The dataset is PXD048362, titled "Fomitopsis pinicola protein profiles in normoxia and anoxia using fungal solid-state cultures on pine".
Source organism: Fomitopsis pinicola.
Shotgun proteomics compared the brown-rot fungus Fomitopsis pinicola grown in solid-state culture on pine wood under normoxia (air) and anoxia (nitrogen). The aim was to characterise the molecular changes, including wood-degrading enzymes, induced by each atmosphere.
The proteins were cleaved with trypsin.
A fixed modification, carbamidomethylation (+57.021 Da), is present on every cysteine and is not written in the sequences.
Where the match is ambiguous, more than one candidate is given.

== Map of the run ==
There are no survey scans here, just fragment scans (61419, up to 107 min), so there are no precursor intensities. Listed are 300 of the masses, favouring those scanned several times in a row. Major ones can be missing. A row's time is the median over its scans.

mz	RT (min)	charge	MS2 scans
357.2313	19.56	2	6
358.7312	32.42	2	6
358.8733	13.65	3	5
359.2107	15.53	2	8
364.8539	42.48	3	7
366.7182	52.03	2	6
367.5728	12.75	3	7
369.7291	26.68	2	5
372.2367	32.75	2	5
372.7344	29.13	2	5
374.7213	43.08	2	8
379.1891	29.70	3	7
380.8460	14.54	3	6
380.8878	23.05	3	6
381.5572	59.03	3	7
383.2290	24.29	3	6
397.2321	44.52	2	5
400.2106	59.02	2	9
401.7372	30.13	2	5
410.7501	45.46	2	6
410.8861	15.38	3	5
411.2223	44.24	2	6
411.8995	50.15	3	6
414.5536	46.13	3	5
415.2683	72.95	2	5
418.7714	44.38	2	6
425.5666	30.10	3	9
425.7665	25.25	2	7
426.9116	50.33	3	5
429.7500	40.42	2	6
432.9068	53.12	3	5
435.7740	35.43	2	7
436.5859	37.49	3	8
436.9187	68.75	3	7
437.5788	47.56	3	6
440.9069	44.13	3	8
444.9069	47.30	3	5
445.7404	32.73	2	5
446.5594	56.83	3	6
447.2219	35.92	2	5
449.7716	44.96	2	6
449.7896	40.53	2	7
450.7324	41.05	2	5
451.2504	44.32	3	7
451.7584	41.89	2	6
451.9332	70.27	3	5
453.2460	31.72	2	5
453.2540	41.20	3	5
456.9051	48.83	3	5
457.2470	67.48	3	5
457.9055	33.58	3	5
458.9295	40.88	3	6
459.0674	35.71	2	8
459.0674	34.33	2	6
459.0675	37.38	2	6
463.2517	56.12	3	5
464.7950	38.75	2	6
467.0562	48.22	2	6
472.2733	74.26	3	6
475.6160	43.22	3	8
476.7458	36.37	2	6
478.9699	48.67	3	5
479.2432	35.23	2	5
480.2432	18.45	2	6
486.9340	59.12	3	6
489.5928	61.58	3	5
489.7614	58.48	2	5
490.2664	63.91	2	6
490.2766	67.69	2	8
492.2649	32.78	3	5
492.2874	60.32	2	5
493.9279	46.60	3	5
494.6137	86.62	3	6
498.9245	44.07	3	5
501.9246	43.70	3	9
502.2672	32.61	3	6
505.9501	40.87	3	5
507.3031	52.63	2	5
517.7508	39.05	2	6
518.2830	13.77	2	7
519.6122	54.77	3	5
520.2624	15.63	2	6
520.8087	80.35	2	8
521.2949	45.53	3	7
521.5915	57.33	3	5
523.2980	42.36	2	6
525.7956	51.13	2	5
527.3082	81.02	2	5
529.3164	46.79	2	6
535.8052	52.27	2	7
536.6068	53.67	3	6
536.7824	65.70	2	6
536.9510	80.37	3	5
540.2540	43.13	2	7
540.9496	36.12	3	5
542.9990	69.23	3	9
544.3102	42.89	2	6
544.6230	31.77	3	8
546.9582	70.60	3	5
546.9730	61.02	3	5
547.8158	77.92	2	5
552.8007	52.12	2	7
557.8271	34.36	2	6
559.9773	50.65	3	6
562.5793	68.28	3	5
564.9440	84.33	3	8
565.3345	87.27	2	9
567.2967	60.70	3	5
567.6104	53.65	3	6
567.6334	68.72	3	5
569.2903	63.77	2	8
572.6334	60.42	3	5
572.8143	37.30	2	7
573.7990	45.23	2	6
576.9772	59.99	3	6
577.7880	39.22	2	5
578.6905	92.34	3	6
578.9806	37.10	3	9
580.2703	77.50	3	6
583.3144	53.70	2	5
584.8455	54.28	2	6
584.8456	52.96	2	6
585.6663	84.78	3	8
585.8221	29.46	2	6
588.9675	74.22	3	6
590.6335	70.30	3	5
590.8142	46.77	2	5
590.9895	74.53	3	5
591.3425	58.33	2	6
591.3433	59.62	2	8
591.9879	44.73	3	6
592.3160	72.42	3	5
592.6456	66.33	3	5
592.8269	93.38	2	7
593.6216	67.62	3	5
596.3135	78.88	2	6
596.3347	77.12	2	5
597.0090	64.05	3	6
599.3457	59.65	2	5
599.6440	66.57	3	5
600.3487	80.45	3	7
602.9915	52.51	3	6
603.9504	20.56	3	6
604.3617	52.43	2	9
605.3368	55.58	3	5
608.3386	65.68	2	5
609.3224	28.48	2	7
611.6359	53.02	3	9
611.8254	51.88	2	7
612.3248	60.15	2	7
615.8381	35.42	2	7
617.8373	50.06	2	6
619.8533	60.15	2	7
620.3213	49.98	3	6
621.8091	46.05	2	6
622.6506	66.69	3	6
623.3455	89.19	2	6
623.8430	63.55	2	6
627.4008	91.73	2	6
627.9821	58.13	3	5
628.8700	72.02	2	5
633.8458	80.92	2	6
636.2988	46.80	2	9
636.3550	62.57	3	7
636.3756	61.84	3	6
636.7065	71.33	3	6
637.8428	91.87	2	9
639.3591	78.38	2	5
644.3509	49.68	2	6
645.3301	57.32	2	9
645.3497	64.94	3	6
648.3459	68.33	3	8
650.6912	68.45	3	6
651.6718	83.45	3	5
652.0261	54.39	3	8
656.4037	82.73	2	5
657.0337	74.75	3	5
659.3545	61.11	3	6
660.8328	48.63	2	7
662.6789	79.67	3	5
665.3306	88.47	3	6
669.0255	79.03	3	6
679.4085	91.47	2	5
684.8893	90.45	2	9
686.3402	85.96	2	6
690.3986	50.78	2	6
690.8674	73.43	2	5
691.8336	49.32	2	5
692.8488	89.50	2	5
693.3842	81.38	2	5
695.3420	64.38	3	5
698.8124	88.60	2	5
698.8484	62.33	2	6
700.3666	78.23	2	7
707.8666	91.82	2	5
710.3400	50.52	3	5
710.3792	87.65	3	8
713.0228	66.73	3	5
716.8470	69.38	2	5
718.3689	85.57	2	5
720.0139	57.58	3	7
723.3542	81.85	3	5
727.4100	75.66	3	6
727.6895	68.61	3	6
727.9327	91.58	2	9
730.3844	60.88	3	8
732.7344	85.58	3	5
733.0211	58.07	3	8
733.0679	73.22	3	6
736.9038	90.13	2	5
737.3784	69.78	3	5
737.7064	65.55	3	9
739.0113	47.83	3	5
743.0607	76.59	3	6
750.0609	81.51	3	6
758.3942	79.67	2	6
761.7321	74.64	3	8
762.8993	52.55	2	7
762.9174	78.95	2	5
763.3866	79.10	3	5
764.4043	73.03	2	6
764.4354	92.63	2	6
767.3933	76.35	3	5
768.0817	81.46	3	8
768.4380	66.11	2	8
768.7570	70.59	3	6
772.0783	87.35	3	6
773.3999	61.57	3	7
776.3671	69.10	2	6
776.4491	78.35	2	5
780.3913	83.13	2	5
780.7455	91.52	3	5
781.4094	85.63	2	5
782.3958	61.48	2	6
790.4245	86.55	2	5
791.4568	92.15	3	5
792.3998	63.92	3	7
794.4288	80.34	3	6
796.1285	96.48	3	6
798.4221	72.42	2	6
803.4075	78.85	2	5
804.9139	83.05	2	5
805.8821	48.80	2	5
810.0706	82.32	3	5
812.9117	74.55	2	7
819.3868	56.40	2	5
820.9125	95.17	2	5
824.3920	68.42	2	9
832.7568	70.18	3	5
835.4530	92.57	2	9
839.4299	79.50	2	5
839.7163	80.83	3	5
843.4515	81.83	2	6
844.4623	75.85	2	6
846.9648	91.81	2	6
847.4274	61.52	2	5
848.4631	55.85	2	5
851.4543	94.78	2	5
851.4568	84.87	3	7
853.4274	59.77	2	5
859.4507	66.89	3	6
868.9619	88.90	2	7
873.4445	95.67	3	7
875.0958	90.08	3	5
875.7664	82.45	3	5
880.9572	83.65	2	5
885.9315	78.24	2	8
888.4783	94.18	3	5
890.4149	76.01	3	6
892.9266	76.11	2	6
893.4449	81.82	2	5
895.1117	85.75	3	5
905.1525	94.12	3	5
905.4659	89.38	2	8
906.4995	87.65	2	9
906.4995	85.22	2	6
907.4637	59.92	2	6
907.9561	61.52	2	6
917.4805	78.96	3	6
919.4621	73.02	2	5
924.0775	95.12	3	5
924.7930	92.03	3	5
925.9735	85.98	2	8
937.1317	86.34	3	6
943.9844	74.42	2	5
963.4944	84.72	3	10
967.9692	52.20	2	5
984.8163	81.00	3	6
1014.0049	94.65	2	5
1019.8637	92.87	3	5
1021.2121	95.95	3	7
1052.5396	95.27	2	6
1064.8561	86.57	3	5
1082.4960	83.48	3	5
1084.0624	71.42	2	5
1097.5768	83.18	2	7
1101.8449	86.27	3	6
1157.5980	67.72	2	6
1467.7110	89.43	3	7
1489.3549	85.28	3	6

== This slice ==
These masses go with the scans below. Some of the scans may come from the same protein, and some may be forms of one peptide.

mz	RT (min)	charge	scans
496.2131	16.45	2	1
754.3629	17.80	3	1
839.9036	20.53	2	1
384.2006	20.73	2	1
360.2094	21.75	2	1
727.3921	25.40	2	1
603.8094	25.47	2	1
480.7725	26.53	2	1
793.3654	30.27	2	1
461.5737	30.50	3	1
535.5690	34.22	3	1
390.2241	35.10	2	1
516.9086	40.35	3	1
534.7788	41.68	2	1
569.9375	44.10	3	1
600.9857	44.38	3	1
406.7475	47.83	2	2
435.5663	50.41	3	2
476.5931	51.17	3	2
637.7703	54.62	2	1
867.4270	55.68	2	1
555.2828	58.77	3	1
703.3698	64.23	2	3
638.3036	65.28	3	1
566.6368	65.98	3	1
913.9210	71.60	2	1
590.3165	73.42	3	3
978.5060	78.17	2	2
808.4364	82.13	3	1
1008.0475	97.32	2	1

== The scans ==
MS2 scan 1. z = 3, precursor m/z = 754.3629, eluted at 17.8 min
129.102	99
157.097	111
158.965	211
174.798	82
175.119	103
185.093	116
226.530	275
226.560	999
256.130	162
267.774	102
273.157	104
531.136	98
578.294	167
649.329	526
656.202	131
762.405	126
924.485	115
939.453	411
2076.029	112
Best hit: SPAQPDRGEATTSSNIATSQSR (very likely, 90%)
Protein: Protein kinase domain-containing protein (FOMPIDRAFT_1022546, S8EIX3, Fomitopsis schrenkii)
Peak annotations: y1 at 175.119, y5 at 578.294, y6 at 649.329, y7 at 762.405, y18++ at 939.453, b2 at 185.093, b3 at 256.130, a2 at 157.097

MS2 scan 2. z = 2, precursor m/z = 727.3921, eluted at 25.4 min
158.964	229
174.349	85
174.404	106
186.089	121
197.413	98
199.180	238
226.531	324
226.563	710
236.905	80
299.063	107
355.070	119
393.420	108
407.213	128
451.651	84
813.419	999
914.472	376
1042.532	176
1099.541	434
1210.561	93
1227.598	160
Best hit: LLQGQTPEAQAAAR (very likely, 90%)
Protein: Glutathione S-transferase C-terminal-like protein (FOMPIDRAFT_1122776, S8EAN0, Fomitopsis schrenkii)
Peak annotations: y8 at 813.419, y8++ at 407.213, y9 at 914.472, y10 at 1042.532, y11 at 1099.541, y12 at 1227.598, y12-NH3 at 1210.561, a2 at 199.180

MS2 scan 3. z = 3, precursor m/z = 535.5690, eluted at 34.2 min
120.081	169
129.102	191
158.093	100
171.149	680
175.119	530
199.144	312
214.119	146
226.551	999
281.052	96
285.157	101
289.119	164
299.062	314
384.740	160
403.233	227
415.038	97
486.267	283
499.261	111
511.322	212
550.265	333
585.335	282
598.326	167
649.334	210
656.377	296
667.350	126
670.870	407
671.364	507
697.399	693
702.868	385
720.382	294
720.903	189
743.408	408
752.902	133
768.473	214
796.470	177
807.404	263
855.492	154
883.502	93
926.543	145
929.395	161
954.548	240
Best hit: HGNMHVDSEEFFR (very likely, 90%)
Protein: Citrate synthase (FOMPIDRAFT_133217, S8E8T8, Fomitopsis schrenkii)
Peak annotations: y1 at 175.119, y7 at 929.395, b5++ at 289.119, y1-NH3 at 158.093, immonium F at 120.081
Probably co-isolated: VVVRENVSAVM[+15.9949]IDR, charge 3, m/z 534.96; its peaks: b2 at 199.144, y3 at 403.233, y4 at 550.265, y5 at 649.334, b6 at 697.399, b7 at 796.470, y7 at 807.404, b8 at 883.502

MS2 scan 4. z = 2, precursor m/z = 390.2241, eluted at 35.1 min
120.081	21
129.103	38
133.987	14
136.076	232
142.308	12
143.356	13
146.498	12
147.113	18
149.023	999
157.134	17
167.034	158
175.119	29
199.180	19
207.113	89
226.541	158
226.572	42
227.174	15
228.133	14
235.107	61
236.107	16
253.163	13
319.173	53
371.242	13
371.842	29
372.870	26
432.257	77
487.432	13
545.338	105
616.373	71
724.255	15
Best hit: YALLGSR (near certain, 99%)
Protein: 60S ribosomal protein L29 (DAEQUDRAFT_807660, A0A165U8F0, Daedalea quercina)
Peak annotations: y1 at 175.119, y3 at 319.173, y4 at 432.257, y5 at 545.338, y6 at 616.373, b2 at 235.107, a2 at 207.113, immonium Y at 136.076

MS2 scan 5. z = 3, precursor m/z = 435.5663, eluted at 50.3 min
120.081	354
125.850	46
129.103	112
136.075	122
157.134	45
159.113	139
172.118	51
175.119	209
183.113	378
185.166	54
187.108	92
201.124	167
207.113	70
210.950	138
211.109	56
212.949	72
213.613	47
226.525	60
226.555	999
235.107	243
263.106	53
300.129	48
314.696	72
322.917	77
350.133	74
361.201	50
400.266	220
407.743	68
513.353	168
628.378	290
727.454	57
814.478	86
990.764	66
Best hit: EVDFSVDIPKR (near certain, 99%)
Protein: alpha-1,2-Mannosidase (FOMPIDRAFT_158032, S8DN03, Fomitopsis schrenkii)
Peak annotations: y1 at 175.119, y3 at 400.266, y4 at 513.353, y5 at 628.378, y5++ at 314.696, y6 at 727.454, y7 at 814.478, y7++ at 407.743, b2-H2O at 211.109, a2 at 201.124, internal-DFS at 350.133, immonium F at 120.081

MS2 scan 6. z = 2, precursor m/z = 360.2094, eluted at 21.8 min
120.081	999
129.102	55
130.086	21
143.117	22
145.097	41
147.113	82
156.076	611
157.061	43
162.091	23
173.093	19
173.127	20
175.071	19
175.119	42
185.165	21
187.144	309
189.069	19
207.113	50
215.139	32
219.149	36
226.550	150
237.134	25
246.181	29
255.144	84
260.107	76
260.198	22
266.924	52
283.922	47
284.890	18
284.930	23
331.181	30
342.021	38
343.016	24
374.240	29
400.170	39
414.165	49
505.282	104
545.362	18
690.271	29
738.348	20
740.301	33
Best hit: TIMGAVK (very likely, 95%)
Protein: Protein kinase domain-containing protein (FOMPIDRAFT_1022546, S8EIX3, Fomitopsis schrenkii)
Peak annotations: y1 at 147.113, y2 at 246.181, y4 at 374.240, y5 at 505.282, b2 at 215.139, y1-H2O at 129.102, y1-NH3 at 130.086, a2 at 187.144

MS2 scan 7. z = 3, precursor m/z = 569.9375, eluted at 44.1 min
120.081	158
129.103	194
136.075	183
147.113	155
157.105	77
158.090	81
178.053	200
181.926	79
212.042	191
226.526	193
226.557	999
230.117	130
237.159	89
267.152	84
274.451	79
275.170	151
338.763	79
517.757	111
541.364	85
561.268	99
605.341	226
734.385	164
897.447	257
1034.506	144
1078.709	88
Best hit: TQSDLEHYEPIYGR (very likely, 90%)
Protein: Glutathione S-transferase C-terminal-like protein (FOMPIDRAFT_1122776, S8EAN0, Fomitopsis schrenkii)
Peak annotations: y5 at 605.341, y6 at 734.385, y7 at 897.447, y8 at 1034.506, y8++ at 517.757, b2 at 230.117, y1-NH3 at 158.090, immonium Y at 136.075

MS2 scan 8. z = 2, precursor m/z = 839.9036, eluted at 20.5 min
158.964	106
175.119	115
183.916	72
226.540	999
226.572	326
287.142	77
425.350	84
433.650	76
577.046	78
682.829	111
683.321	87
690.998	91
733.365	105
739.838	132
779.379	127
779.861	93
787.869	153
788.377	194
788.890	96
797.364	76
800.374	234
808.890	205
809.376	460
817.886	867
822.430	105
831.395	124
Best hit: not identified

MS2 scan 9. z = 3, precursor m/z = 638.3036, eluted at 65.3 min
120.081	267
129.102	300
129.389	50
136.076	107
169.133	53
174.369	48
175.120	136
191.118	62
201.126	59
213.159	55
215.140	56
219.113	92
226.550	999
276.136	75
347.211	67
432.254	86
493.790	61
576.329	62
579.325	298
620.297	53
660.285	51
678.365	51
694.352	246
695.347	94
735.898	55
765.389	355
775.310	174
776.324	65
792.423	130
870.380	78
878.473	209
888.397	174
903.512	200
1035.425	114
Best hit: TKDEDADIM[+15.9949]IADFGLSR (near certain, 99%)
Protein: Protein kinase domain-containing protein (FOMPIDRAFT_1022546, S8EIX3, Fomitopsis schrenkii)
Peak annotations: y1 at 175.120, y4 at 432.254, y5 at 579.325, y6 at 694.352, y7 at 765.389, y8 at 878.473, b6 at 660.285, b7 at 775.310, b8 at 888.397, b9 at 1035.425, b8-H2O at 870.380, immonium F at 120.081

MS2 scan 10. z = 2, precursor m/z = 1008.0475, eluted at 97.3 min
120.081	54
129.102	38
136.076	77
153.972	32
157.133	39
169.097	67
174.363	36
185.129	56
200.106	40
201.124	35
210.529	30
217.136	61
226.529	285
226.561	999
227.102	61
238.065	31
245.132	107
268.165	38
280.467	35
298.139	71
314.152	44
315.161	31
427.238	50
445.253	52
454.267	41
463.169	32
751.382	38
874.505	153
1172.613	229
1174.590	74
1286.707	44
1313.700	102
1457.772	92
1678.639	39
Best hit: MLISIGSPENVPAFIEAVK (very likely, 90%)
Protein: Citrate synthase (FOMPIDRAFT_133217, S8E8T8, Fomitopsis schrenkii)
Peak annotations: y8 at 874.505, y12 at 1313.700, y14 at 1457.772, b2 at 245.132, b4 at 445.253, y1-H2O at 129.102, b4-H2O at 427.238, a2 at 217.136, internal-VPA at 268.165, immonium F at 120.081

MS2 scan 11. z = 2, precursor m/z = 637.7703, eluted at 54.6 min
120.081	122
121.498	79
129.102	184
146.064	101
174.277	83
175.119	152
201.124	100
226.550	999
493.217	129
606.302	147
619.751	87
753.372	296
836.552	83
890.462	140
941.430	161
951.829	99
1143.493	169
Best hit: MSDGMFLSACR (near certain, 99%)
Protein: Isocitrate dehydrogenase [NAD] subunit 2, mitochondrial (FOMPIDRAFT_1022325, S8EFI1, Fomitopsis schrenkii)
Peak annotations: y1 at 175.119, y4 at 493.217, y5 at 606.302, y6 at 753.372, y8 at 941.430, y10 at 1143.493, immonium F at 120.081

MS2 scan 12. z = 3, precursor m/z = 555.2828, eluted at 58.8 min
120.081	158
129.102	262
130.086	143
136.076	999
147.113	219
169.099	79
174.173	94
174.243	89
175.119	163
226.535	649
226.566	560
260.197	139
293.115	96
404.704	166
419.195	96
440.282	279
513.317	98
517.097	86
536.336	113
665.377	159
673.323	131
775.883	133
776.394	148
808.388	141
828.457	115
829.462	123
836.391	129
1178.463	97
Best hit: LGSRGDSYYEYLLK (near certain, 99%)
Protein: alpha-1,2-Mannosidase (FOMPIDRAFT_158032, S8DN03, Fomitopsis schrenkii)
Peak annotations: y1 at 147.113, y2 at 260.197, y4 at 536.336, y5 at 665.377, y6 at 828.457, y13++ at 775.883, b7 at 673.323, b8 at 836.391, y1-H2O at 129.102, y1-NH3 at 130.086, internal-YE at 293.115, immonium Y at 136.076

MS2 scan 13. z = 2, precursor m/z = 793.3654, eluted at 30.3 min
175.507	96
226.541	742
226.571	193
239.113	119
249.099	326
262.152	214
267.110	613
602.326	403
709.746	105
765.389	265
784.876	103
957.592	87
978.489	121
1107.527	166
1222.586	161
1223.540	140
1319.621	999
Best hit: [+42.0106]-SHPDENVYPTATGR (very likely, 90%)
Protein: Glutathione S-transferase C-terminal-like protein (FOMPIDRAFT_1122776, S8EAN0, Fomitopsis schrenkii)
Peak annotations: y6 at 602.326, y7 at 765.389, y9 at 978.489, y10 at 1107.527, y11 at 1222.586, y12 at 1319.621, b2 at 267.110, b2-H2O at 249.099, a2 at 239.113

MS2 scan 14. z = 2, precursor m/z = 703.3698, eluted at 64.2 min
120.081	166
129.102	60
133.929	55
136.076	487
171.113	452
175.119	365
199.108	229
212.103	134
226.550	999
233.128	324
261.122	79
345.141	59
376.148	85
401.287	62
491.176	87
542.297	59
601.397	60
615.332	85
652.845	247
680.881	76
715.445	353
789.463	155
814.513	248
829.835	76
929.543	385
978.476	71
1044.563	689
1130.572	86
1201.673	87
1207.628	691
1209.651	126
Best hit: TPYDDVNTVLIR (near certain, 99%)
Protein: Isocitrate dehydrogenase [NAD] subunit 2, mitochondrial (FOMPIDRAFT_1022325, S8EFI1, Fomitopsis schrenkii)
Peak annotations: y1 at 175.119, y3 at 401.287, y5 at 601.397, y6 at 715.445, y7 at 814.513, y8 at 929.543, y9 at 1044.563, y10 at 1207.628, y11++ at 652.845, b2 at 199.108, a2 at 171.113, internal-PY-CO at 233.128, internal-PY at 261.122, internal-PYD at 376.148, internal-PYDD at 491.176, immonium Y at 136.076

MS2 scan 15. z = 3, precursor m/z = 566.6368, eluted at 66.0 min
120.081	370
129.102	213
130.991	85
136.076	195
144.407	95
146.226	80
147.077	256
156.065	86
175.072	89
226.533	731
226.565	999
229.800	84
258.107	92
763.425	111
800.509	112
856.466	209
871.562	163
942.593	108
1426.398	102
Best hit: SSTSEYTAAIIDKLAK (very likely, 90%)
Protein: Isocitrate dehydrogenase [NAD] subunit 2, mitochondrial (FOMPIDRAFT_1022325, S8EFI1, Fomitopsis schrenkii)
Peak annotations: y7 at 800.509, y8 at 871.562, y9 at 942.593, b2 at 175.072, y1-H2O at 129.102, b3-H2O at 258.107, a2 at 147.077, immonium Y at 136.076

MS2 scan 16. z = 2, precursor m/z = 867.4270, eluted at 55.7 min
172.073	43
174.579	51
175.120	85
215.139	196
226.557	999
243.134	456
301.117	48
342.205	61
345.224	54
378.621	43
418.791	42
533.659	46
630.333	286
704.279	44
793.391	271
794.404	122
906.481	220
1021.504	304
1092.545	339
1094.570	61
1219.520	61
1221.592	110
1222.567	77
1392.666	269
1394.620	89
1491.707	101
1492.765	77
Best hit: IEVGNEADLYGNNGLR (near certain, 99%)
Protein: Beta-glucuronidase C-terminal domain-containing protein (FOMPIDRAFT_115130, S8FN45, Fomitopsis schrenkii)
Peak annotations: y1 at 175.120, y3 at 345.224, y6 at 630.333, y7 at 793.391, y8 at 906.481, y9 at 1021.504, y10 at 1092.545, y11 at 1221.592, y13 at 1392.666, y14 at 1491.707, b2 at 243.134, b3 at 342.205, a2 at 215.139, internal-GN at 172.073, internal-GNE at 301.117

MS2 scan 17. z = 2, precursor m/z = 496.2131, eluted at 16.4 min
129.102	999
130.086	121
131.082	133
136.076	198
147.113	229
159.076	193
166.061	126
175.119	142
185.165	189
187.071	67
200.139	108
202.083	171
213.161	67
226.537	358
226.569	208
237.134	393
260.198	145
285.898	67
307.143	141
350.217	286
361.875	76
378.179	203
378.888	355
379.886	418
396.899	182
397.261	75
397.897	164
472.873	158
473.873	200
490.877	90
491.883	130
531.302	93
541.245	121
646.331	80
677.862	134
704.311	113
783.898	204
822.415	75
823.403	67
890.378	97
Best hit: TGEYYACK (near certain, 99%)
Protein: Protein kinase domain-containing protein (FOMPIDRAFT_1022546, S8EIX3, Fomitopsis schrenkii)
Peak annotations: y1 at 147.113, y2 at 307.143, y3 at 378.179, y4 at 541.245, y5 at 704.311, y7 at 890.378, b2 at 159.076, y1-H2O at 129.102, y1-NH3 at 130.086, a2 at 131.082, immonium Y at 136.076

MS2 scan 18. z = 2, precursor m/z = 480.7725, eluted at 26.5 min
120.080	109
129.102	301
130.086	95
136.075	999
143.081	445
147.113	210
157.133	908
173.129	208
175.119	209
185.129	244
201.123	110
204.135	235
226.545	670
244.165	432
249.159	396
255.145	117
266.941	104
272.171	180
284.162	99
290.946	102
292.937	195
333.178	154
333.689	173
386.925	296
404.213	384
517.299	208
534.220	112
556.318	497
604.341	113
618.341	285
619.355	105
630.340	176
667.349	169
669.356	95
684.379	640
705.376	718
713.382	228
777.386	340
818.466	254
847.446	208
Best hit: AALSTIAEGK (near certain, 99%)
Protein: Isocitrate dehydrogenase [NAD] subunit 2, mitochondrial (FOMPIDRAFT_1022325, S8EFI1, Fomitopsis schrenkii)
Peak annotations: y1 at 147.113, y2 at 204.135, y3 at 333.178, y4 at 404.213, y5 at 517.299, y6 at 618.341, y7 at 705.376, y8 at 818.466, b2 at 143.081, y1-H2O at 129.102, y1-NH3 at 130.086

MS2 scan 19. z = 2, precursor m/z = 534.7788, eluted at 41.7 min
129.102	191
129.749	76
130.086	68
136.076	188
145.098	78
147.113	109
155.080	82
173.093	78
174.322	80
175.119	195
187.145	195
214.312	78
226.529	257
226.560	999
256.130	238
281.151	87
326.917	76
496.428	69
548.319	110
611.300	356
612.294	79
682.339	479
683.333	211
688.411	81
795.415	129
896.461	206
Best hit: ATTLAAMAYR (near certain, 99%)
Protein: Citrate synthase (FOMPIDRAFT_133217, S8E8T8, Fomitopsis schrenkii)
Peak annotations: y1 at 175.119, y5 at 611.300, y6 at 682.339, y7 at 795.415, y8 at 896.461, b2 at 173.093, b2-H2O at 155.080, b3-H2O at 256.130, a2 at 145.098, immonium Y at 136.076

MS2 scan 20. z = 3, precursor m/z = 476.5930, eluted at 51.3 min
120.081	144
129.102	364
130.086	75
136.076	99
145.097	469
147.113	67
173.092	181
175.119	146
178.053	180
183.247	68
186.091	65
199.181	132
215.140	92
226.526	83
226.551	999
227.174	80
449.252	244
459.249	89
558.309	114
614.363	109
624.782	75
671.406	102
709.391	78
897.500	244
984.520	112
Best hit: TATGLSPEIVHFR (near certain, 99%)
Protein: alpha-1,2-Mannosidase (FOMPIDRAFT_158032, S8DN03, Fomitopsis schrenkii)
Peak annotations: y1 at 175.119, y3 at 459.249, y4 at 558.309, y5 at 671.406, y7 at 897.500, y7++ at 449.252, y8 at 984.520, b2 at 173.092, a2 at 145.097, immonium F at 120.081

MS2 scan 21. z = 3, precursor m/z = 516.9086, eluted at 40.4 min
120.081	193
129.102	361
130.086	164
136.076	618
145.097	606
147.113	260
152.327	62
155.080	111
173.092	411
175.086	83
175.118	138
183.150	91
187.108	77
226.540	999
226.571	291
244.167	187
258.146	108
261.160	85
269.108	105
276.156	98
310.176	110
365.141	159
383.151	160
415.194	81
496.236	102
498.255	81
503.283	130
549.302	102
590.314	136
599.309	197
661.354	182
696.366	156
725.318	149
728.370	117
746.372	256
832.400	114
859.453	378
Best hit: HMNLNDYASNIEK (near certain, 99%)
Protein: Isocitrate dehydrogenase [NAD] subunit 2, mitochondrial (FOMPIDRAFT_1022325, S8EFI1, Fomitopsis schrenkii)
Peak annotations: y1 at 147.113, y2 at 276.156, y4 at 503.283, y5 at 590.314, y6 at 661.354, b2 at 269.108, b3 at 383.151, b4 at 496.236, y1-H2O at 129.102, y1-NH3 at 130.086, y2-H2O at 258.146, b3-H2O at 365.141, immonium Y at 136.076
Probably co-isolated: TALFTSTYK, charge 2, m/z 516.27; its peaks: b2 at 173.092, y2 at 310.176, y4 at 498.255, y5 at 599.309, y6 at 746.372, y7 at 859.453

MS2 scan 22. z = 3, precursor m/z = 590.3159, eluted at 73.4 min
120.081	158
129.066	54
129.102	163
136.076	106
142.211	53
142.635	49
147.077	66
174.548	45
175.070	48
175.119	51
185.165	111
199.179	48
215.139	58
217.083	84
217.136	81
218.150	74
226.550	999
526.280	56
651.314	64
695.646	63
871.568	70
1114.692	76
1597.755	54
Best hit: SSTSEYTAAIIDKLAKA (likely, 80%); alternatively another sequence or form (long shot, 20%)
Protein: Isocitrate dehydrogenase [NAD] subunit 2, mitochondrial (FOMPIDRAFT_1022325, S8EFI1, Fomitopsis schrenkii), if the peptide is right
Peak annotations: y2 at 218.150, y8 at 871.568, y11 at 1114.692, b2 at 175.070, a2 at 147.077, immonium Y at 136.076

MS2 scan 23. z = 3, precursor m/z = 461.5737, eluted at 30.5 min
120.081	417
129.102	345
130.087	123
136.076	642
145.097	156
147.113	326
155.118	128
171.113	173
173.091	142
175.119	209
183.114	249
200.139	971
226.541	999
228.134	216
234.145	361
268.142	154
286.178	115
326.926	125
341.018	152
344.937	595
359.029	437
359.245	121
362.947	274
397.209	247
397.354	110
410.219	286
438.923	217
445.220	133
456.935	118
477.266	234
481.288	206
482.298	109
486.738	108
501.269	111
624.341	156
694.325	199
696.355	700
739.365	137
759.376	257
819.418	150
Best hit: QRPVYDFTAASK (near certain, 99%)
Protein: alpha-1,2-Mannosidase (FOMPIDRAFT_158032, S8DN03, Fomitopsis schrenkii)
Peak annotations: y1 at 147.113, y2 at 234.145, y5 at 477.266, y6 at 624.341, y7 at 739.365, b4 at 481.288, b6 at 759.376, y1-H2O at 129.102, y1-NH3 at 130.087, b2-NH3 at 268.142, immonium F at 120.081, immonium Y at 136.076

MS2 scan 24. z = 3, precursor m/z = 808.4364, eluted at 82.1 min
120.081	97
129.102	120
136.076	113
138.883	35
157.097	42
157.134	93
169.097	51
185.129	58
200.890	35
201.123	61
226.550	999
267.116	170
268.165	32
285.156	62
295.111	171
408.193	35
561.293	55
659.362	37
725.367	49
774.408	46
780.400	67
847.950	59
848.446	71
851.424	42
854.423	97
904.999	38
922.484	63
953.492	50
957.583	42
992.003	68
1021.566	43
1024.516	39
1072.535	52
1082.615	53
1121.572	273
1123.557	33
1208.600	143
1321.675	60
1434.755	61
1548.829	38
Best hit: IASGLSSIFLNANDGKYSISPIR (toss-up, 60%); alternatively another sequence or form (toss-up, 40%)
Protein: alpha-1,2-Mannosidase (FOMPIDRAFT_158032, S8DN03, Fomitopsis schrenkii), if the peptide is right
Peak annotations: y13 at 1434.755, y14++ at 774.408, y15++ at 847.950, b2 at 185.129, a2 at 157.134, immonium F at 120.081, immonium Y at 136.076, y15++ iso1 at 848.446
Probably co-isolated: MYISPAVEAFGFQR, charge 2, m/z 808.40; its peaks: b2 at 295.111, b3 at 408.193, y9 at 1024.516, y10 at 1121.572, y11 at 1208.600

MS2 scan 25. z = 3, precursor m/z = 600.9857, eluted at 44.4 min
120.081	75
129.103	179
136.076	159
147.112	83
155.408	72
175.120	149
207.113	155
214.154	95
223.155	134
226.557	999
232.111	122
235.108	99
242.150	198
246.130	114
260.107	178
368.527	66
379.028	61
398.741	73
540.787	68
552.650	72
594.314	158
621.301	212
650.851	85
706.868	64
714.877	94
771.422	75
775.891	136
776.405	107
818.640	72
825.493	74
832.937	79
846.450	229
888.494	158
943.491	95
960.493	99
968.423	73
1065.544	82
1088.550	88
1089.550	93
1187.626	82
Best hit: VCLQIVQNPKPYADR (near certain, 99%)
Protein: Isocitrate dehydrogenase [NAD] subunit 2, mitochondrial (FOMPIDRAFT_1022325, S8EFI1, Fomitopsis schrenkii)
Peak annotations: y1 at 175.120, y5 at 621.301, y7 at 846.450, y8 at 960.493, y9 at 1088.550, y10 at 1187.626, y10++ at 594.314, y11++ at 650.851, y13++ at 771.422, b2 at 260.107, a2 at 232.111, immonium Y at 136.076, y9 iso1 at 1089.550

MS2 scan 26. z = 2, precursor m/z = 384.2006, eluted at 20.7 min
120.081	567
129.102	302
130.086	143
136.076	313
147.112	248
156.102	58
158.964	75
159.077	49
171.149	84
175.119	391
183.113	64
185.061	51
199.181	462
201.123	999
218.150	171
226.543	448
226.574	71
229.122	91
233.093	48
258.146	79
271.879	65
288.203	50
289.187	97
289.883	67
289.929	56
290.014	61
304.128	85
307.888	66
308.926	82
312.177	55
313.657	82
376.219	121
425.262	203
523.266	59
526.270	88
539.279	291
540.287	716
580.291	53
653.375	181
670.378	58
Best hit: DIYSAAK (very likely, 85%); alternatively another sequence or form (long shot, 15%)
Protein: Isocitrate dehydrogenase [NAD] subunit 2, mitochondrial (FOMPIDRAFT_1022325, S8EFI1, Fomitopsis schrenkii)
Peak annotations: y1 at 147.112, y2 at 218.150, y3 at 289.187, y4 at 376.219, y5 at 539.279, b2 at 229.122, y1-H2O at 129.102, y1-NH3 at 130.086, a2 at 201.123, immonium Y at 136.076

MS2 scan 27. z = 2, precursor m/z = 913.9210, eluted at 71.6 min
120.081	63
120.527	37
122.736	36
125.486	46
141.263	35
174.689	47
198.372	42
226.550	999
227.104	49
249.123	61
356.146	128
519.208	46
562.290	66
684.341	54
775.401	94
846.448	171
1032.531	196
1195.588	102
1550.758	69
Best hit: FEPEEYWANVSQTAR (very likely, 90%)
Protein: Protein kinase domain-containing protein (FOMPIDRAFT_1022546, S8EIX3, Fomitopsis schrenkii)
Peak annotations: y5 at 562.290, y7 at 775.401, y8 at 846.448, y9 at 1032.531, y10 at 1195.588, a2 at 249.123, internal-EPE at 356.146, internal-PEEY at 519.208, immonium F at 120.081

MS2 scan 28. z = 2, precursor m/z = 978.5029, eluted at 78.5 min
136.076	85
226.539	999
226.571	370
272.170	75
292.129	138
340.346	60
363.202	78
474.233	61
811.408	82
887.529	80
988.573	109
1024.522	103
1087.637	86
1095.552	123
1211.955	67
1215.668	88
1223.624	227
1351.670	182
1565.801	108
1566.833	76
Best hit: YGAVTLQGAAFASQAFTPR (very likely, 90%)
Protein: Beta-glucuronidase C-terminal domain-containing protein (FOMPIDRAFT_115130, S8FN45, Fomitopsis schrenkii)
Peak annotations: y2 at 272.170, y9 at 1024.522, y10 at 1095.552, y12 at 1223.624, y13 at 1351.670, y15 at 1565.801, b3 at 292.129, b5-H2O at 474.233, immonium Y at 136.076

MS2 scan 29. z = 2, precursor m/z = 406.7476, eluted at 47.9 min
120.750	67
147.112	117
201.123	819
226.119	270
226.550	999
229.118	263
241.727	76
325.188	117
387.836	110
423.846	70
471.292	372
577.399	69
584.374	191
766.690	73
Best hit: DLLPQVK (very likely, 90%)
Protein: Protein kinase domain-containing protein (FOMPIDRAFT_1022546, S8EIX3, Fomitopsis schrenkii)
Peak annotations: y1 at 147.112, y4 at 471.292, y5 at 584.374, b2 at 229.118, a2 at 201.123, internal-PQ at 226.119, internal-PQV at 325.188

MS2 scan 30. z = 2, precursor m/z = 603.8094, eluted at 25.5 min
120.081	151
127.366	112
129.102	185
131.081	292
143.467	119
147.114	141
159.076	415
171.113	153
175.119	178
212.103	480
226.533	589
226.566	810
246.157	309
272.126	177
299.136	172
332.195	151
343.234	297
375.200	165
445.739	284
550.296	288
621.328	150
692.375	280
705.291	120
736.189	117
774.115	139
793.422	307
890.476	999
Best hit: ASASPTAAFAGQK (near certain, 99%)
Protein: Isocitrate dehydrogenase [NAD] subunit 2, mitochondrial (FOMPIDRAFT_1022325, S8EFI1, Fomitopsis schrenkii)
Peak annotations: y1 at 147.114, y3 at 332.195, y5 at 550.296, y6 at 621.328, y7 at 692.375, y8 at 793.422, y9 at 890.476, y9++ at 445.739, b2 at 159.076, y1-H2O at 129.102, b3-H2O at 212.103, b4-H2O at 299.136, a2 at 131.081, immonium F at 120.081

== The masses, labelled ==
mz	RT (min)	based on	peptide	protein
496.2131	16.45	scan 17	TGEYYACK	Protein kinase domain-containing protein (S8EIX3)
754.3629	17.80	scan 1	SPAQPDRGEATTSSNIATSQSR	Protein kinase domain-containing protein (S8EIX3)
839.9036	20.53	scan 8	unlabelled	-
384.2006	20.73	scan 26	DIYSAAK	Isocitrate dehydrogenase [NAD] subunit 2, mitochondrial (S8EFI1)
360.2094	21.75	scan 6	TIMGAVK	Protein kinase domain-containing protein (S8EIX3)
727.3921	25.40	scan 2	LLQGQTPEAQAAAR	Glutathione S-transferase C-terminal-like protein (S8EAN0)
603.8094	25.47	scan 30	ASASPTAAFAGQK	Isocitrate dehydrogenase [NAD] subunit 2, mitochondrial (S8EFI1)
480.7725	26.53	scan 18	AALSTIAEGK	Isocitrate dehydrogenase [NAD] subunit 2, mitochondrial (S8EFI1)
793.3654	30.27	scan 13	[+42.0106]-SHPDENVYPTATGR	Glutathione S-transferase C-terminal-like protein (S8EAN0)
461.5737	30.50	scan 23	QRPVYDFTAASK	alpha-1,2-Mannosidase (S8DN03)
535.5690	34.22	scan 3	HGNMHVDSEEFFR	Citrate synthase (S8E8T8)
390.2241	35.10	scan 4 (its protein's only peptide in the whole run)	YALLGSR	60S ribosomal protein L29 (A0A165U8F0) (rests on one peptide)
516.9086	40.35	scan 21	HMNLNDYASNIEK	Isocitrate dehydrogenase [NAD] subunit 2, mitochondrial (S8EFI1)
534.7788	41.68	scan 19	ATTLAAMAYR	Citrate synthase (S8E8T8)
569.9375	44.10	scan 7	TQSDLEHYEPIYGR	Glutathione S-transferase C-terminal-like protein (S8EAN0)
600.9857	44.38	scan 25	VCLQIVQNPKPYADR	Isocitrate dehydrogenase [NAD] subunit 2, mitochondrial (S8EFI1)
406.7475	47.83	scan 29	DLLPQVK	Protein kinase domain-containing protein (S8EIX3)
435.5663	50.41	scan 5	EVDFSVDIPKR	alpha-1,2-Mannosidase (S8DN03)
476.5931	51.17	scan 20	TATGLSPEIVHFR	alpha-1,2-Mannosidase (S8DN03)
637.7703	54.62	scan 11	MSDGMFLSACR	Isocitrate dehydrogenase [NAD] subunit 2, mitochondrial (S8EFI1)
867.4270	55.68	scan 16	IEVGNEADLYGNNGLR	Beta-glucuronidase C-terminal domain-containing protein (S8FN45)
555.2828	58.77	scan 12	LGSRGDSYYEYLLK	alpha-1,2-Mannosidase (S8DN03)
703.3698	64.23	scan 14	TPYDDVNTVLIR	Isocitrate dehydrogenase [NAD] subunit 2, mitochondrial (S8EFI1)
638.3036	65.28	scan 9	TKDEDADIM[+15.9949]IADFGLSR	Protein kinase domain-containing protein (S8EIX3)
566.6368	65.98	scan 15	SSTSEYTAAIIDKLAK	Isocitrate dehydrogenase [NAD] subunit 2, mitochondrial (S8EFI1)
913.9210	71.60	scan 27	FEPEEYWANVSQTAR	Protein kinase domain-containing protein (S8EIX3)
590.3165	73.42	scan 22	SSTSEYTAAIIDKLAKA (uncertain)	Isocitrate dehydrogenase [NAD] subunit 2, mitochondrial (S8EFI1), if the peptide is right
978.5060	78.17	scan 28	YGAVTLQGAAFASQAFTPR	Beta-glucuronidase C-terminal domain-containing protein (S8FN45)
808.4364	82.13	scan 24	IASGLSSIFLNANDGKYSISPIR (uncertain)	alpha-1,2-Mannosidase (S8DN03), if the peptide is right
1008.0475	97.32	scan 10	MLISIGSPENVPAFIEAVK	Citrate synthase (S8E8T8)

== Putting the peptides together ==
- Scans 1, 6, 9, 17, 27 and 29: 6 peptides of Protein kinase domain-containing protein (FOMPIDRAFT_1022546, S8EIX3, Fomitopsis schrenkii). These scans cover residues 68-89, 133-140, 217-223, 244-260, 329-343 and 389-395 of its 481 residues.
- Scans 2, 7 and 13: 3 peptides of Glutathione S-transferase C-terminal-like protein (FOMPIDRAFT_1122776, S8EAN0, Fomitopsis schrenkii). These scans cover residues 2-15, 137-150 and 222-235 of its 256 residues.
- Scans 3, 10 and 19: 3 peptides of Citrate synthase (FOMPIDRAFT_133217, S8E8T8, Fomitopsis schrenkii). These scans cover residues 129-141, 199-208 and 305-323 of its 473 residues.
- Scans 5, 12, 20 and 23: 4 peptides of alpha-1,2-Mannosidase (FOMPIDRAFT_158032, S8DN03, Fomitopsis schrenkii). These scans cover residues 33-44, 46-56, 266-279 and 397-409 of its 548 residues. Scan 24 may belong here too.
- Scans 11, 14, 15, 18, 21, 25, 26 and 30: 8 peptides of Isocitrate dehydrogenase [NAD] subunit 2, mitochondrial (FOMPIDRAFT_1022325, S8EFI1, Fomitopsis schrenkii). These scans cover residues 25-37, 63-69, 145-156, 216-226, 245-259, 328-350 and 360-375 of its 376 residues. Scan 22 may belong here too.
- Scans 16 and 28: 2 peptides of Beta-glucuronidase C-terminal domain-containing protein (FOMPIDRAFT_115130, S8FN45, Fomitopsis schrenkii). These scans cover residues 179-194 and 225-243 of its 525 residues.